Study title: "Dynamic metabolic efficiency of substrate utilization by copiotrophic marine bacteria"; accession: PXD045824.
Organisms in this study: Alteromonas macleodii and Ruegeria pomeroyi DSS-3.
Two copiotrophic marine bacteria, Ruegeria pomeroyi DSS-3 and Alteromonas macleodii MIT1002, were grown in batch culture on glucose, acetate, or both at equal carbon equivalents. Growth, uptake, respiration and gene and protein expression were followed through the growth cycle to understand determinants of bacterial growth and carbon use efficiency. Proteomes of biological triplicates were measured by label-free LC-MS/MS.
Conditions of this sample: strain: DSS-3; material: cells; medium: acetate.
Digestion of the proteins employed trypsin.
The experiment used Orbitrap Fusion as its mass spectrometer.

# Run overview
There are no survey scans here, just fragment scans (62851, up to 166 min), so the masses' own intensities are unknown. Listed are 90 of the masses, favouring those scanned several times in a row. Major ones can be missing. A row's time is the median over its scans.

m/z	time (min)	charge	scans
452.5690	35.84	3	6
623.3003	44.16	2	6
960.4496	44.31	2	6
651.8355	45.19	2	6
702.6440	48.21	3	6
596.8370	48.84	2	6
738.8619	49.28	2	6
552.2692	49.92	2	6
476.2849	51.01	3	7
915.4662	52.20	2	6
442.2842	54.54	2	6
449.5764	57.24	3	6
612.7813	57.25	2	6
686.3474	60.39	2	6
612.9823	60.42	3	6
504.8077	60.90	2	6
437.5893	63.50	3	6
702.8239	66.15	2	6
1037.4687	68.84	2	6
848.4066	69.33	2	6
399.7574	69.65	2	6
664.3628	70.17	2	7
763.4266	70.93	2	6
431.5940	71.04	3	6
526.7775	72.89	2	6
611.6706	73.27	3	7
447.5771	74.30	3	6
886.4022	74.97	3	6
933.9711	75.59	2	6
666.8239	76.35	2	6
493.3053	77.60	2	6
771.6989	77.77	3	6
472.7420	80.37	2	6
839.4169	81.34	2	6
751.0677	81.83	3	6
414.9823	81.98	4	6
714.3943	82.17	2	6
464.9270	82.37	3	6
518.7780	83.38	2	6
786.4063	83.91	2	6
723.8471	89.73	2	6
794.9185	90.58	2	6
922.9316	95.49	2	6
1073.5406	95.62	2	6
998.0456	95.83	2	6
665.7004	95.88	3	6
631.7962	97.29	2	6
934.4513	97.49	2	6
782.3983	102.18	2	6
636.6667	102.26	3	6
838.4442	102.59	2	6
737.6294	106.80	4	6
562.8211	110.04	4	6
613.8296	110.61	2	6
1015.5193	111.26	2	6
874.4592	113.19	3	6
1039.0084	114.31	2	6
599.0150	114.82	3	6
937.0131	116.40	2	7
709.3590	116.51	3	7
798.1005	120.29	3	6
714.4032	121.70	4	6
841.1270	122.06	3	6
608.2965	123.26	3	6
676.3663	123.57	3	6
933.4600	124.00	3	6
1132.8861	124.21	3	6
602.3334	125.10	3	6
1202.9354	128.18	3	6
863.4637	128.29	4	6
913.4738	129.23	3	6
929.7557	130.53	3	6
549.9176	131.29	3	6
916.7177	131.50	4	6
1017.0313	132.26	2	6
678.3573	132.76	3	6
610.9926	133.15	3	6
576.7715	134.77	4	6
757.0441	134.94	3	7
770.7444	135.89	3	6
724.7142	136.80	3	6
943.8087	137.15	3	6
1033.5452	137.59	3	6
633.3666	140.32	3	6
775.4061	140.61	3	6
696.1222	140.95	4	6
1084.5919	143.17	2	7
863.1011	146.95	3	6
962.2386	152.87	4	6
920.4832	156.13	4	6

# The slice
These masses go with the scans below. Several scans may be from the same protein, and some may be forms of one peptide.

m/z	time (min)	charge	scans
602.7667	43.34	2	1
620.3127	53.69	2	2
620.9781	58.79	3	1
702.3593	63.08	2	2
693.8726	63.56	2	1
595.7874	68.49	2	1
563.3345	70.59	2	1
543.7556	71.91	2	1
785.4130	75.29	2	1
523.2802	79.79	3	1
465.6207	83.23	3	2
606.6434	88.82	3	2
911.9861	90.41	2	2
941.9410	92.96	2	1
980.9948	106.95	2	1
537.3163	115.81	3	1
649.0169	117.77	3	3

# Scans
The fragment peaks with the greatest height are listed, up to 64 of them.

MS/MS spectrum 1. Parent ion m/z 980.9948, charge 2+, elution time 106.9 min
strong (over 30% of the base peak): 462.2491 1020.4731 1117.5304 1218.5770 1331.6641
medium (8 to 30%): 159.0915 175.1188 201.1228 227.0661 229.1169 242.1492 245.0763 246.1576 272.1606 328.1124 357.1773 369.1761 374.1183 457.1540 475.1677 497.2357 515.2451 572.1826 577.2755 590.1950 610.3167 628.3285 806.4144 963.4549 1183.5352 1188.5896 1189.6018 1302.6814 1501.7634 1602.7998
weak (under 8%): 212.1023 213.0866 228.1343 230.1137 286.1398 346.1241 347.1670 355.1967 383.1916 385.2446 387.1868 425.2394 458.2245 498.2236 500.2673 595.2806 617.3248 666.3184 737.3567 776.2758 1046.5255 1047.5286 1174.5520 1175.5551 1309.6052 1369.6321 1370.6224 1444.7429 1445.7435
Sequences that fit:
1. DLQTGLLTPSQIDDGMVR selected as M+2 (confidence 0.99)
From: Peptidoglycan binding protein, putative (SPO1929, Q5LS41)
Fragment assignments: 175.1188 (y1), 201.1228 (a2), 212.1023 (QT-18 internal), 229.1169 (b2), 230.1137 (QT internal), 242.1492 (LQ internal), 272.1606 (TGL internal), 286.1398 (TPS internal), 357.1773 (b3), 385.2446 (TGLL internal), 458.2245 (b4), 462.2491 (y4), 497.2357 (b5-18), 498.2236 (b5-17), 515.2451 (b5), 577.2755 (y5), 610.3167 (b6-18), 628.3285 (b6), 1020.4731 (y9), 1117.5304 (y10), 1218.5770 (y11), 1331.6641 (y12), 1444.7429 (y13), 1445.7435 (y13 13C), 1501.7634 (y14), 1602.7998 (y15)

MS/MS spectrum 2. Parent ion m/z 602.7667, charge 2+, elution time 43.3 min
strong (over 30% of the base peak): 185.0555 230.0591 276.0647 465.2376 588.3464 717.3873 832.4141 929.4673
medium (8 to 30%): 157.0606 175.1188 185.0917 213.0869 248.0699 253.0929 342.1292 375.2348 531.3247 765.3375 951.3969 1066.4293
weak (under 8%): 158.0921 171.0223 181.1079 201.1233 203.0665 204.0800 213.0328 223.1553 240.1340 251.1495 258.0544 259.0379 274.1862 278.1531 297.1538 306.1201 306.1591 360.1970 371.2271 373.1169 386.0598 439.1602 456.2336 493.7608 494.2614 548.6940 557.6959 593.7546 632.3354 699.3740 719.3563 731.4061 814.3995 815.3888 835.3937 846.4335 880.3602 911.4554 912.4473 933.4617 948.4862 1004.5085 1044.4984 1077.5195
Sequences that fit:
1. C(+57.02)DPDEGGVTVR (confidence 0.99)
From: FAD dependent oxidoreductase domain-containing protein (SPO0543, Q5LW01)
Fragment assignments: 158.0921 (y1-17), 175.1188 (y1), 185.0917 (DP-28 internal), 201.1233 (VT internal), 213.0869 (DP internal), 248.0699 (a2), 258.0544 (b2-18), 274.1862 (y2), 276.0647 (b2), 342.1292 (PDE internal), 373.1169 (b3), 375.2348 (y3), 456.2336 (y9-18^2), 465.2376 (y9^2), 531.3247 (y5), 588.3464 (y6), 699.3740 (y7-18), 717.3873 (y7), 814.3995 (y8-18), 815.3888 (y8-17), 832.4141 (y8), 911.4554 (y9-18), 912.4473 (y9-17), 929.4673 (y9), 1044.4984 (y10)

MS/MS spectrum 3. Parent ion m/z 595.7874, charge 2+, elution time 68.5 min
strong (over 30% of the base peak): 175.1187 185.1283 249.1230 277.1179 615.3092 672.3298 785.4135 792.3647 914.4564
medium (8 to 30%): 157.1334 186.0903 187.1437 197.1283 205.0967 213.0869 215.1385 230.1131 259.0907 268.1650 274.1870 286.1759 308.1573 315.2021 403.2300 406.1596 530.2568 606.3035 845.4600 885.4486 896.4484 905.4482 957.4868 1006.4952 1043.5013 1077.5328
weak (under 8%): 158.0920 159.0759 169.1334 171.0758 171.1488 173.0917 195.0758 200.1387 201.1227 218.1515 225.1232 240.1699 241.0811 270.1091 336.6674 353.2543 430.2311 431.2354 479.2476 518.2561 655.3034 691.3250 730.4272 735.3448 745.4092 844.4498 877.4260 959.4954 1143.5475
Sequences that fit:
1. FEELGPDEVR (confidence 0.99)
From: FAD dependent oxidoreductase domain-containing protein (SPO0543, Q5LW01)
Fragment assignments: 158.0920 (y1-17), 175.1187 (y1), 213.0869 (PD internal), 241.0811 (EE-18 internal), 249.1230 (a2), 259.0907 (EE internal), 268.1650 (LGP internal), 270.1091 (GPD internal), 274.1870 (y2), 277.1179 (b2), 308.1573 (y5^2), 336.6674 (y6^2), 403.2300 (y3), 406.1596 (b3), 518.2561 (y4), 615.3092 (y5), 655.3034 (b6-18), 672.3298 (y6), 785.4135 (y7), 896.4484 (y8-18), 914.4564 (y8), 1043.5013 (y9)

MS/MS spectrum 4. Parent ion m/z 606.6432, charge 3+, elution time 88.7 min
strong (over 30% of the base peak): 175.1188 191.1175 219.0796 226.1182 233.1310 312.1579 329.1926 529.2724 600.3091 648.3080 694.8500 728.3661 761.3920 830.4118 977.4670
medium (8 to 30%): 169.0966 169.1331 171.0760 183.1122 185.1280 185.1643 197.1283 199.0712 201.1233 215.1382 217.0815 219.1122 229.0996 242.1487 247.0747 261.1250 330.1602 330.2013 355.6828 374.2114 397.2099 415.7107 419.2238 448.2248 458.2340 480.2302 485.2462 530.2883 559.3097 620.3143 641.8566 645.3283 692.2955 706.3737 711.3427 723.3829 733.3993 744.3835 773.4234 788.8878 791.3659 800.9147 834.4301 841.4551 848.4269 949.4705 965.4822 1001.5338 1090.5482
Sequences that fit:
1. RGAEAYLSELQAAEPGR (confidence 0.99)
From: Peptidoglycan binding protein, putative (SPO1929, Q5LS41)
Fragment assignments: 175.1188 (y1), 183.1122 (LS-18 internal), 199.0712 (SE-18 internal), 201.1233 (LS internal), 217.0815 (SE internal), 242.1487 (LQ internal), 329.1926 (y3), 355.6828 (y7-18^2), 415.7107 (b8-18^2), 458.2340 (y4), 480.2302 (b9-18^2), 485.2462 (b5), 529.2724 (y5), 600.3091 (y6), 620.3143 (a6), 645.3283 (b12^2), 648.3080 (b6), 711.3427 (y7-17), 728.3661 (y7), 733.3993 (a7), 761.3920 (b7), 830.4118 (b8-18), 841.4551 (y8), 848.4269 (b8), 949.4705 (a9), 977.4670 (b9), 1090.5482 (b10)

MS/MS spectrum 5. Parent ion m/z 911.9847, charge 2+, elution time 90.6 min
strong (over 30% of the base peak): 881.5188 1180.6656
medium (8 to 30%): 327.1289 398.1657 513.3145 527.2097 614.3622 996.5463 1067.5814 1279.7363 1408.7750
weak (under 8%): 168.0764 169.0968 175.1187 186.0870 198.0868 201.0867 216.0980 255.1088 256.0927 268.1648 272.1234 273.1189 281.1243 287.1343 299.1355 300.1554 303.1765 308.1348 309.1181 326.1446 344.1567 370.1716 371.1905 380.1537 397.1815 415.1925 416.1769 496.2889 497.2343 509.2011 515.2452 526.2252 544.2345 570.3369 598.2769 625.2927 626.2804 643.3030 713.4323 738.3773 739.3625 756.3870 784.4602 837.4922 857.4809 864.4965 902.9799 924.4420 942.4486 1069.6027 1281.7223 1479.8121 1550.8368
Sequences that fit:
1. QGSAAEVLADPAVTPLGAR (confidence 0.99)
From: Molybdate ABC transporter, ATP-binding protein (modC, Q5LVK4)
Fragment assignments: 168.0764 (b2-18), 169.0968 (PA internal), 175.1187 (y1), 186.0870 (b2), 198.0868 (GSA-18 internal), 201.0867 (AE internal), 216.0980 (GSA internal), 255.1088 (b3-18), 256.0927 (b3-17), 268.1648 (PAV internal), 272.1234 (AAE internal), 273.1189 (b3), 287.1343 (GSAA internal), 300.1554 (AEV internal), 303.1765 (y3), 326.1446 (b4-18), 327.1289 (b4-17), 344.1567 (b4), 371.1905 (AAEV internal), 397.1815 (b5-18), 398.1657 (b5-17), 415.1925 (b5), 496.2889 (y5-17), 513.3145 (y5), 526.2252 (b6-18), 527.2097 (b6-17), 544.2345 (b6), 614.3622 (y6), 625.2927 (b7-18), 626.2804 (b7-17), 643.3030 (b7), 713.4323 (y7), 738.3773 (b8-18), 739.3625 (b8-17), 756.3870 (b8), 784.4602 (y8), 864.4965 (y9-17), 881.5188 (y9), 902.9799 (p-18^2), 924.4420 (b10-18), 942.4486 (b10), 996.5463 (y10), 1067.5814 (y11), 1180.6656 (y12), 1279.7363 (y13), 1408.7750 (y14), 1479.8121 (y15), 1550.8368 (y16)

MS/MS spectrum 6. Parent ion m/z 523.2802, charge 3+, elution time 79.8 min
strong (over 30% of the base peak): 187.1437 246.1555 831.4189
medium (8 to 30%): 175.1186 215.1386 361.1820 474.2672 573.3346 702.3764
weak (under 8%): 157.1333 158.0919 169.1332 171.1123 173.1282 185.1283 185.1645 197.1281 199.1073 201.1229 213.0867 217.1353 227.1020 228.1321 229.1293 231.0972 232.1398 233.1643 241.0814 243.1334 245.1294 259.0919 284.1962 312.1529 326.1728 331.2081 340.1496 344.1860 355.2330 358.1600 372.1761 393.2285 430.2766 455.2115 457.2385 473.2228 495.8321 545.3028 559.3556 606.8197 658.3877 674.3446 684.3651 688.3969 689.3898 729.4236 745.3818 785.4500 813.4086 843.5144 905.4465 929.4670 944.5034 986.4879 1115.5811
Sequences that fit:
1. AILADEPLAALDEAR (confidence 0.30)
From: Molybdate ABC transporter, ATP-binding protein (modC, Q5LVK4), if the peptide is right
Fragment assignments: 157.1333 (a2), 158.0919 (y1-17), 175.1186 (y1), 185.1283 (b2), 229.1293 (y2-17), 246.1555 (y2), 674.3446 (y6), 745.3818 (y7)
Probably mixed in: TLEEVLDAR/2 at m/z 523.28, with 215.1386 (b2), 361.1820 (y3), 473.2228 (b4), 474.2672 (y4), 573.3346 (y5), 702.3764 (y6), 831.4189 (y7), 944.5034 (y8)

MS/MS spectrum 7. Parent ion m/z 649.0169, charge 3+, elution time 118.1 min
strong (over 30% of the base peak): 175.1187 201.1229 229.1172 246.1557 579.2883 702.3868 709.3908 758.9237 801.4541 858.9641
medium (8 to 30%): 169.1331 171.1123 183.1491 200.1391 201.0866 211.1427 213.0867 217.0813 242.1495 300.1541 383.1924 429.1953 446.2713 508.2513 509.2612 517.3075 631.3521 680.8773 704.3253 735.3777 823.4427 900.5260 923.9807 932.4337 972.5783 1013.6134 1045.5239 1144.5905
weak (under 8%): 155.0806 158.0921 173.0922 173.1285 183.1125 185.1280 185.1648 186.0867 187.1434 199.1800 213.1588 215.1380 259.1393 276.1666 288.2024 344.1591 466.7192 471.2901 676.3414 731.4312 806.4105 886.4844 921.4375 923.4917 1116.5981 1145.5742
Sequences that fit: not identified

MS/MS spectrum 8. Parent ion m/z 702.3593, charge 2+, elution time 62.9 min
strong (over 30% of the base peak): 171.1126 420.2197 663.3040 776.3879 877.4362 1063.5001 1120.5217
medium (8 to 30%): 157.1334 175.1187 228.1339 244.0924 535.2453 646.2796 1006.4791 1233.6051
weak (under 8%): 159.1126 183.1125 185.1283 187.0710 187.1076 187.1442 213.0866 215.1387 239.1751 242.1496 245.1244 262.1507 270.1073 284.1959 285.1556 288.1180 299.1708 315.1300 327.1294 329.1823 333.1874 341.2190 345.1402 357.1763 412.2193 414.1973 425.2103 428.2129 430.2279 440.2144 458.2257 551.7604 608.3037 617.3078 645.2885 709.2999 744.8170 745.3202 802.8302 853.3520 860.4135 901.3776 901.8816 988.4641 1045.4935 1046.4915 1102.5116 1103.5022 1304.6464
Sequences that fit:
1. VALGGETLQDSASR (confidence 0.99)
From: Molybdate ABC transporter, ATP-binding protein (modC, Q5LVK4)
Fragment assignments: 157.1334 (AL-28 internal), 171.1126 (b2), 175.1187 (y1), 185.1283 (AL internal), 187.0710 (GE internal), 187.1442 (TL-28 internal), 215.1387 (TL internal), 228.1339 (LGG internal), 242.1496 (LQ internal), 244.0924 (QD internal), 245.1244 (y2-17), 262.1507 (y2), 270.1073 (GET-18 internal), 284.1959 (b3), 288.1180 (GET internal), 299.1708 (ALGG internal), 333.1874 (y3), 341.2190 (b4), 345.1402 (GGET internal), 357.1763 (LQD internal), 420.2197 (y4), 458.2257 (TLQD internal), 535.2453 (y5), 551.7604 (y11-18^2), 608.3037 (y12-18^2), 617.3078 (y12^2), 645.2885 (y6-18), 646.2796 (y6-17), 663.3040 (y6), 776.3879 (y7), 860.4135 (y8-17), 877.4362 (y8), 988.4641 (y9-18), 1006.4791 (y9), 1045.4935 (y10-18), 1046.4915 (y10-18 13C), 1063.5001 (y10), 1102.5116 (y11-18), 1103.5022 (y11-17), 1120.5217 (y11), 1233.6051 (y12), 1304.6464 (y13)

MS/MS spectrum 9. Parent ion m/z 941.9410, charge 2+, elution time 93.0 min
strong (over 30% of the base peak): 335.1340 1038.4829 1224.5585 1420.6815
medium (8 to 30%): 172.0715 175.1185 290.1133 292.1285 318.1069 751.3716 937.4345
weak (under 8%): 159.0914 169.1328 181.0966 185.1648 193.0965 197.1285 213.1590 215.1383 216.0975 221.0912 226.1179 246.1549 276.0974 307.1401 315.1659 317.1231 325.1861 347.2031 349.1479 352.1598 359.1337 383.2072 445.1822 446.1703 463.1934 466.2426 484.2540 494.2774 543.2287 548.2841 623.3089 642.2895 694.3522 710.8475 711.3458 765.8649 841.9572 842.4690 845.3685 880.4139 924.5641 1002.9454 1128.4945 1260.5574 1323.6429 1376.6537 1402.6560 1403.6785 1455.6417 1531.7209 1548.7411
Sequences that fit:
1. NGYQPVWTGEGAEFTAR (confidence 0.99)
From: Peptidoglycan binding protein, putative (SPO1929, Q5LS41)
Fragment assignments: 159.0914 (Imm-W), 169.1328 (PV-28 internal), 172.0715 (b2), 175.1185 (y1), 193.0965 (GY-28 internal), 197.1285 (PV internal), 221.0912 (GY internal), 226.1179 (QP internal), 246.1549 (y2), 292.1285 (YQ internal), 307.1401 (a3), 317.1231 (b3-18), 318.1069 (b3-17), 325.1861 (QPV internal), 335.1340 (b3), 347.2031 (y3), 349.1479 (GYQ internal), 383.2072 (PVW internal), 445.1822 (b4-18), 446.1703 (b4-17), 463.1934 (b4), 484.2540 (PVWT internal), 623.3089 (y5), 642.2895 (b6-17), 694.3522 (y6), 710.8475 (y13^2), 711.3458 (y13^2 13C), 751.3716 (y7), 765.8649 (y14-18^2), 880.4139 (y8), 937.4345 (y9), 1038.4829 (y10), 1224.5585 (y11), 1260.5574 (b12), 1420.6815 (y13), 1531.7209 (y14-17), 1548.7411 (y14)

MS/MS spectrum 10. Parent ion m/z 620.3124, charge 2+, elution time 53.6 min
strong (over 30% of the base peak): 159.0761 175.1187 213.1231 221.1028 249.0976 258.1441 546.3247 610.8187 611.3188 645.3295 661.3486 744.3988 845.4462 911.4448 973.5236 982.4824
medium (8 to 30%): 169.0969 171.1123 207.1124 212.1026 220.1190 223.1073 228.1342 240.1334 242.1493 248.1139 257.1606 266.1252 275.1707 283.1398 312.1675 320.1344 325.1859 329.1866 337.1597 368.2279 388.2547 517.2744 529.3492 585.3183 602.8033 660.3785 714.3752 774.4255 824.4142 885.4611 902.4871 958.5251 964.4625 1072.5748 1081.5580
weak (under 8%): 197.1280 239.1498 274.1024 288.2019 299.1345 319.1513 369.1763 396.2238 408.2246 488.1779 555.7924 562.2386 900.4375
Sequences that fit:
1. SAVASYDGTLQK (confidence 0.99)
From: Peptidoglycan binding protein, putative (SPO1929, Q5LS41)
Fragment assignments: 159.0761 (b2), 240.1334 (b3-18), 242.1493 (AVA internal), 257.1606 (y2-18), 258.1441 (b3), 274.1024 (DGT internal), 275.1707 (y2), 388.2547 (y3), 546.3247 (y5), 661.3486 (y6), 824.4142 (y7), 911.4448 (y8), 982.4824 (y9), 1081.5580 (y10)
Probably mixed in: APNLTVQSTPGR/2 at m/z 620.84, with 169.0969 (b2), 175.1187 (y1), 283.1398 (b3), 396.2238 (b4), 517.2744 (y5), 645.3295 (y6), 744.3988 (y7), 845.4462 (y8), 958.5251 (y9), 1072.5748 (y10)

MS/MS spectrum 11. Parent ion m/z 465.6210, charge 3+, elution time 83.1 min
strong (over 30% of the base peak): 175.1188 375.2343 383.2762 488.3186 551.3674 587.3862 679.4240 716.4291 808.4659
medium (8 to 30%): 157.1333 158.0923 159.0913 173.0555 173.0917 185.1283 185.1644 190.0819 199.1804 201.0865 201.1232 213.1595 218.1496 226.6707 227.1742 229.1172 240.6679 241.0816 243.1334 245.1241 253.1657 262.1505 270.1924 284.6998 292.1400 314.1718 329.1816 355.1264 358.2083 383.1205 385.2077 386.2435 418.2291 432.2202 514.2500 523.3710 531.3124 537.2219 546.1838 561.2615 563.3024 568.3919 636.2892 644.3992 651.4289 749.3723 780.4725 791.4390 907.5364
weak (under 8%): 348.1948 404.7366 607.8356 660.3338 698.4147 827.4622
Sequences that fit:
1. LRIPAQEVILSR (confidence 0.99)
From: Molybdate ABC transporter, ATP-binding protein (modC, Q5LVK4)
Fragment assignments: 158.0923 (y1-17), 175.1188 (y1), 185.1644 (VI-28 internal), 199.1804 (IL-28 internal), 201.1232 (LS internal), 213.1595 (VI internal), 227.1742 (IL internal), 229.1172 (EV internal), 240.6679 (b4^2), 245.1241 (y2-17), 253.1657 (b2-17), 262.1505 (y2), 270.1924 (b2), 358.2083 (y3-17), 375.2343 (y3), 383.2762 (b3), 404.7366 (b7^2), 488.3186 (y4), 523.3710 (a5), 551.3674 (b5), 587.3862 (y5), 651.4289 (a6), 679.4240 (b6), 698.4147 (y6-18), 716.4291 (y6), 780.4725 (a7), 791.4390 (b7-17), 808.4659 (b7), 827.4622 (y7-17), 907.5364 (b8)
Probably mixed in: LPGHMNVLLAEAK/3 at m/z 464.93, with 218.1496 (y2), 418.2291 (y4), 531.3124 (y5), 644.3992 (y6), 749.3723 (b7)

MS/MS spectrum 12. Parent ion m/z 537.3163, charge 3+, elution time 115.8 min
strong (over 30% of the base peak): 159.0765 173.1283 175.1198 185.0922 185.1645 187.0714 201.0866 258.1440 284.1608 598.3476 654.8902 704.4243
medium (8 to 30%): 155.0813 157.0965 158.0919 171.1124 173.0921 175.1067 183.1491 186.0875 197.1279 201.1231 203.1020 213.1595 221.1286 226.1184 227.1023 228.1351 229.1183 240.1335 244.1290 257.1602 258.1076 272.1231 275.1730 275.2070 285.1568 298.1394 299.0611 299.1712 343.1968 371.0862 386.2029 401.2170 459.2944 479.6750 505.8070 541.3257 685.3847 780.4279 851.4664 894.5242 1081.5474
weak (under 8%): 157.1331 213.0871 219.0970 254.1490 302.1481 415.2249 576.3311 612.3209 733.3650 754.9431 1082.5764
Sequences that fit:
1. TTVINAVAGLLRPER (confidence 0.99)
From: Molybdate ABC transporter, ATP-binding protein (modC, Q5LVK4)
Fragment assignments: 158.0919 (y1-17), 175.1067 (a2), 175.1198 (y1), 185.0922 (b2-18), 203.1020 (b2), 228.1351 (VAG internal), 284.1608 (b3-18), 285.1568 (NAV internal), 299.1712 (INA internal), 401.2170 (y3), 505.8070 (y9^2), 541.3257 (y10^2), 598.3476 (y11^2), 654.8902 (y12^2), 704.4243 (y13^2), 754.9431 (y14^2)

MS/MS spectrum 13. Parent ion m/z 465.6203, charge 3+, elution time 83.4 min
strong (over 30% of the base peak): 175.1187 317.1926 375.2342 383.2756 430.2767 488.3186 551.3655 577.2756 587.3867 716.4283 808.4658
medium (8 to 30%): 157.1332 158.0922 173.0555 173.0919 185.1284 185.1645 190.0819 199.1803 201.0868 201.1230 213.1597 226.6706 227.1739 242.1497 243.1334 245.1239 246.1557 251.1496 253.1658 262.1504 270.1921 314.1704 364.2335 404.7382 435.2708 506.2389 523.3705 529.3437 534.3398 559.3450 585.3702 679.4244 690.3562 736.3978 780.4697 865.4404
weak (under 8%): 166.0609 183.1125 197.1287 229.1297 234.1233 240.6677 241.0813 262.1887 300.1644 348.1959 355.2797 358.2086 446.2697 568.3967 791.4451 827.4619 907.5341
The same precursor as scan 11 and at about the same time. Shared peaks include scan 11's b7^2, b8, y1, y2, y3, y4, y5 and y6.
Sequences that fit:
1. LRIPAQEVILSR (confidence 0.99)
From: Molybdate ABC transporter, ATP-binding protein (modC, Q5LVK4)
Fragment assignments: 158.0922 (y1-17), 175.1187 (y1), 183.1125 (LS-18 internal), 185.1645 (VI-28 internal), 199.1803 (IL-28 internal), 201.1230 (LS internal), 213.1597 (VI internal), 227.1739 (IL internal), 240.6677 (b4^2), 245.1239 (y2-17), 253.1658 (b2-17), 262.1504 (y2), 270.1921 (b2), 355.2797 (a3), 358.2086 (y3-17), 375.2342 (y3), 383.2756 (b3), 404.7382 (b7^2), 488.3186 (y4), 523.3705 (a5), 534.3398 (b5-17), 551.3655 (b5), 587.3867 (y5), 679.4244 (b6), 716.4283 (y6), 780.4697 (a7), 791.4451 (b7-17), 808.4658 (b7), 827.4619 (y7-17), 907.5341 (b8)
Probably mixed in: IHLAVSDEVLAAR/3 at m/z 465.26, with 246.1557 (y2), 251.1496 (b2), 317.1926 (y3), 364.2335 (b3), 430.2767 (y4), 435.2708 (b4), 529.3437 (y5), 736.3978 (b7), 865.4404 (b8)

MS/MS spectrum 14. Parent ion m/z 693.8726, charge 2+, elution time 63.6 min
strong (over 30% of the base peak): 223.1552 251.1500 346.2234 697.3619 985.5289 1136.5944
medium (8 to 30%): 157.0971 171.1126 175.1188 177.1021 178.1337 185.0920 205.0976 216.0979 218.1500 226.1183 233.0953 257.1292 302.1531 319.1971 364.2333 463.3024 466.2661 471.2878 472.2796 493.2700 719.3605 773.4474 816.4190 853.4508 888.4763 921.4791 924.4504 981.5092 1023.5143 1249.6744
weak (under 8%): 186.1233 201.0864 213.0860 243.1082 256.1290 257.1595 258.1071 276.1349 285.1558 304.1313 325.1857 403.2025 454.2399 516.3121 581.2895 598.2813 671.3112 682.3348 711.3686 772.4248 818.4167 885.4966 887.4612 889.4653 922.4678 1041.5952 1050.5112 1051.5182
Sequences that fit:
1. HILVNQTDFTAK (confidence 0.99)
From: Peptidoglycan binding protein, putative (SPO1929, Q5LS41)
Fragment assignments: 218.1500 (y2), 223.1552 (a2), 243.1082 (NQ internal), 251.1500 (b2), 319.1971 (y3), 346.2234 (b3-18), 364.2333 (b3), 463.3024 (b4), 466.2661 (y4), 581.2895 (y5), 682.3348 (y6), 921.4791 (b8), 1023.5143 (y9), 1051.5182 (b9-17), 1136.5944 (y10), 1249.6744 (y11)
Probably mixed in: GFAEGAGVPEPQAR/2 at m/z 693.34, with 175.1188 (y1), 205.0976 (b2), 276.1349 (b3), 697.3619 (y6), 853.4508 (y8), 981.5092 (y10)

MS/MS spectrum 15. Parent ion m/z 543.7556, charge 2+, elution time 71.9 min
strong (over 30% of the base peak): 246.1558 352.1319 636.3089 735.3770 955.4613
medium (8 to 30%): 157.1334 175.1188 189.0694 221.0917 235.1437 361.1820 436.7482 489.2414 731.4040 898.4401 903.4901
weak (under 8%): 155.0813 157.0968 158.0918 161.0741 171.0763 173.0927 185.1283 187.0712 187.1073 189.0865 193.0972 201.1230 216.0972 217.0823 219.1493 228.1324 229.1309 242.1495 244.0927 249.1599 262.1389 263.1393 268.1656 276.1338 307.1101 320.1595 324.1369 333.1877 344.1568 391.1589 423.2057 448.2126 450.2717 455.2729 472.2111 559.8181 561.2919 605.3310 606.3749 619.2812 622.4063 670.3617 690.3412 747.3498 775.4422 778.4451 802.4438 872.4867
Sequences that fit:
1. MGYVFQDAR (confidence 0.99)
From: Molybdate ABC transporter, ATP-binding protein (modC, Q5LVK4)
Fragment assignments: 158.0918 (y1-17), 161.0741 (a2), 175.1188 (y1), 187.0712 (DA internal), 189.0694 (b2), 193.0972 (GY-28 internal), 216.0972 (QD-28 internal), 221.0917 (GY internal), 229.1309 (y2-17), 235.1437 (YV-28 internal), 244.0927 (QD internal), 246.1558 (y2), 263.1393 (YV internal), 276.1338 (FQ internal), 320.1595 (GYV internal), 324.1369 (a3), 344.1568 (y3-17), 352.1319 (b3), 361.1820 (y3), 391.1589 (FQD internal), 472.2111 (y4-17), 489.2414 (y4), 619.2812 (y5-17), 636.3089 (y5), 735.3770 (y6), 898.4401 (y7), 955.4613 (y8)
Probably mixed in: RQAVTNPSNTIFGVK/3 at m/z 544.63, with 450.2717 (y4), 455.2729 (b4), 670.3617 (b6), 778.4451 (y7)

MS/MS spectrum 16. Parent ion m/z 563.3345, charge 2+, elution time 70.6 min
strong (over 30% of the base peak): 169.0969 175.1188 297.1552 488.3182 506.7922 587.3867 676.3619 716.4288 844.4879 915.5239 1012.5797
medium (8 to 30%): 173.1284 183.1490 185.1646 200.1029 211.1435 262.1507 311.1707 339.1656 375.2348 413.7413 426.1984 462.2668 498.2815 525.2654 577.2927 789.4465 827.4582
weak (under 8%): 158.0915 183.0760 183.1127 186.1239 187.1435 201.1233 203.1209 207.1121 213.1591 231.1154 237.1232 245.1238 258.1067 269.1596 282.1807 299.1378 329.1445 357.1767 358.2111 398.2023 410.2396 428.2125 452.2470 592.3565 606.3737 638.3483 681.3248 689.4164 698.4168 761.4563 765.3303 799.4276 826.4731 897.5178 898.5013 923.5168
Against scan 13, the neutral mass is about 269.18 Da lighter. The peaks in common include scan 13's y1, y2, y3, y4, y5 and y6. Moved by the same mass: scan 13's b5 to 282.1807 (b3 here), b6 to 410.2396 (b4 here), b8 to 638.3483 (b6 here).
Sequences that fit:
1. IPAQEVILSR (confidence 0.99)
From: Molybdate ABC transporter, ATP-binding protein (modC, Q5LVK4)
Fragment assignments: 158.0915 (y1-17), 169.0969 (PA internal), 173.1284 (LS-28 internal), 175.1188 (y1), 183.1127 (LS-18 internal), 183.1490 (a2), 185.1646 (VI-28 internal), 200.1029 (AQ internal), 201.1233 (LS internal), 211.1435 (b2), 213.1591 (VI internal), 245.1238 (y2-17), 258.1067 (QE internal), 262.1507 (y2), 282.1807 (b3), 297.1552 (PAQ internal), 329.1445 (AQE internal), 339.1656 (QEV-18 internal), 357.1767 (QEV internal), 358.2111 (y3-17), 375.2348 (y3), 410.2396 (b4), 413.7413 (y7-18^2), 426.1984 (PAQE internal), 428.2125 (AQEV internal), 488.3182 (y4), 498.2815 (y9-17^2), 506.7922 (y9^2), 525.2654 (PAQEV internal), 587.3867 (y5), 638.3483 (b6), 698.4168 (y6-18), 716.4288 (y6), 826.4731 (y7-18), 827.4582 (y7-17), 844.4879 (y7), 897.5178 (y8-18), 898.5013 (y8-17), 915.5239 (y8), 1012.5797 (y9)

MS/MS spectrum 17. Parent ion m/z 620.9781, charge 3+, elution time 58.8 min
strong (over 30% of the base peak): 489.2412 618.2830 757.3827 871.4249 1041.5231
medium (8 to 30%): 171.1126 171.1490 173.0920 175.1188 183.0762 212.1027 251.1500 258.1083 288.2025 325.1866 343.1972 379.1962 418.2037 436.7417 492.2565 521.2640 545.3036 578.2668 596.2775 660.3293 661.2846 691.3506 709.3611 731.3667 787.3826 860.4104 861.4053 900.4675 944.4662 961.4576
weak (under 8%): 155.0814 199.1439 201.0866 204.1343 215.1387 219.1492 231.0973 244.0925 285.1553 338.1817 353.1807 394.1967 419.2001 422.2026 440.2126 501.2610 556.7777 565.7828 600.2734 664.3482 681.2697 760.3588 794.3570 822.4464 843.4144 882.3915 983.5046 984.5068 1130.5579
Sequences that fit:
1. VVAHHADGLTELEAGGER (confidence 0.99)
From: Molybdate ABC transporter, ATP-binding protein (modC, Q5LVK4)
Fragment assignments: 171.1490 (a2), 175.1188 (y1), 199.1439 (b2), 244.0925 (ADG internal), 258.1083 (EAG internal), 394.1967 (b8^2), 418.2037 (y4), 489.2412 (y5), 492.2565 (b10-18^2), 501.2610 (b10^2), 556.7777 (b11-18^2), 565.7828 (b11^2), 600.2734 (y6-18), 618.2830 (y6), 731.3667 (y7), 787.3826 (b8), 860.4104 (y8), 900.4675 (b9), 961.4576 (y9), 983.5046 (b10-18), 984.5068 (b10-18 13C), 1130.5579 (b11)
Probably mixed in: IHSGGGSILPTEESHITK/3 at m/z 621.66, with 251.1500 (b2), 338.1817 (b3), 596.2775 (b7), 709.3611 (b8), 822.4464 (b9), 843.4144 (y7), 944.4662 (y8), 1041.5231 (y9)

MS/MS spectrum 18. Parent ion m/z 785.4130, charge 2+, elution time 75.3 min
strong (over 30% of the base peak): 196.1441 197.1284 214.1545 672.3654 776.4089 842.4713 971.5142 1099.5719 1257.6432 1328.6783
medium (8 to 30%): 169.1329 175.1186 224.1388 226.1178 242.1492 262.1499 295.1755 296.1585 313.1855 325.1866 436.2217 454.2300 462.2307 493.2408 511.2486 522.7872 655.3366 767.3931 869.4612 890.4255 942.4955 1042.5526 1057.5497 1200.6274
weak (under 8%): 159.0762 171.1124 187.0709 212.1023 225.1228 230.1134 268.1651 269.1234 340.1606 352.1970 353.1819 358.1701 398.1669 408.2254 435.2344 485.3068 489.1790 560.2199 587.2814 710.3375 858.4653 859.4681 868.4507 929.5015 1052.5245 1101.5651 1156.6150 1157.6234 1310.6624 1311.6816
Sequences that fit:
1. QIAGTGAEGLPLGTER (confidence 0.99)
From: FAD dependent oxidoreductase domain-containing protein (SPO0543, Q5LW01)
Fragment assignments: 159.0762 (GT internal), 171.1124 (GL internal), 175.1186 (y1), 187.0709 (EG internal), 212.1023 (AGT-18 internal), 214.1545 (a2), 224.1388 (b2-18), 225.1228 (b2-17), 230.1134 (AGT internal), 242.1492 (b2), 268.1651 (GLP internal), 295.1755 (b3-18), 296.1585 (b3-17), 313.1855 (b3), 352.1970 (b4-18), 353.1819 (b4-17), 454.2300 (b5-17), 462.2307 (y4), 511.2486 (b6-17), 655.3366 (y6-17), 672.3654 (y6), 776.4089 (p-18^2), 842.4713 (y8), 971.5142 (y9), 1042.5526 (y10), 1099.5719 (y11), 1200.6274 (y12), 1257.6432 (y13), 1310.6624 (y14-18), 1328.6783 (y14)

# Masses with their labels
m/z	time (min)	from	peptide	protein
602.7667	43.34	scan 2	C(+57.02)DPDEGGVTVR	FAD dependent oxidoreductase domain-containing protein (Q5LW01)
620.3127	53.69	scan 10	SAVASYDGTLQK	Peptidoglycan binding protein, putative (Q5LS41)
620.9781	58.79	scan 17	VVAHHADGLTELEAGGER	modC
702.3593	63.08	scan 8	VALGGETLQDSASR	modC
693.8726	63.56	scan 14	HILVNQTDFTAK	Peptidoglycan binding protein, putative (Q5LS41)
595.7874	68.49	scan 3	FEELGPDEVR	FAD dependent oxidoreductase domain-containing protein (Q5LW01)
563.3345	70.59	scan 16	IPAQEVILSR	modC
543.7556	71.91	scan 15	MGYVFQDAR	modC
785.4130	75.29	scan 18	QIAGTGAEGLPLGTER	FAD dependent oxidoreductase domain-containing protein (Q5LW01)
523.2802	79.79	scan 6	AILADEPLAALDEAR (only a guess)	modC, if the peptide is right
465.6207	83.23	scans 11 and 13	LRIPAQEVILSR	modC
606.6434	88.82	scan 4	RGAEAYLSELQAAEPGR	Peptidoglycan binding protein, putative (Q5LS41)
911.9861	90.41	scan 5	QGSAAEVLADPAVTPLGAR	modC
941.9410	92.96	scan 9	NGYQPVWTGEGAEFTAR	Peptidoglycan binding protein, putative (Q5LS41)
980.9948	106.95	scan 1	DLQTGLLTPSQIDDGMVR selected as M+2	Peptidoglycan binding protein, putative (Q5LS41)
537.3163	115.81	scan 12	TTVINAVAGLLRPER	modC
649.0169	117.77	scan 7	unknown	-

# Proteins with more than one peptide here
- Scans 1, 4, 9, 10 and 14: 5 peptides of Peptidoglycan binding protein, putative (SPO1929, Q5LS41). These scans cover residues 58-74, 130-147, 152-168, 233-244 and 298-309 of its 537 residues.
- Scans 2, 3 and 18: 3 peptides of FAD dependent oxidoreductase domain-containing protein (SPO0543, Q5LW01). These scans cover residues 170-179, 230-240 and 262-277 of its 417 residues.
- Scans 5, 8, 11, 12, 13, 15, 16 and 17: 7 peptides of Molybdate ABC transporter, ATP-binding protein (modC, Q5LVK4). These scans cover residues 38-52, 55-68, 78-86, 213-231, 241-258 and 274-285 of its 359 residues. Scan 6 may belong here too.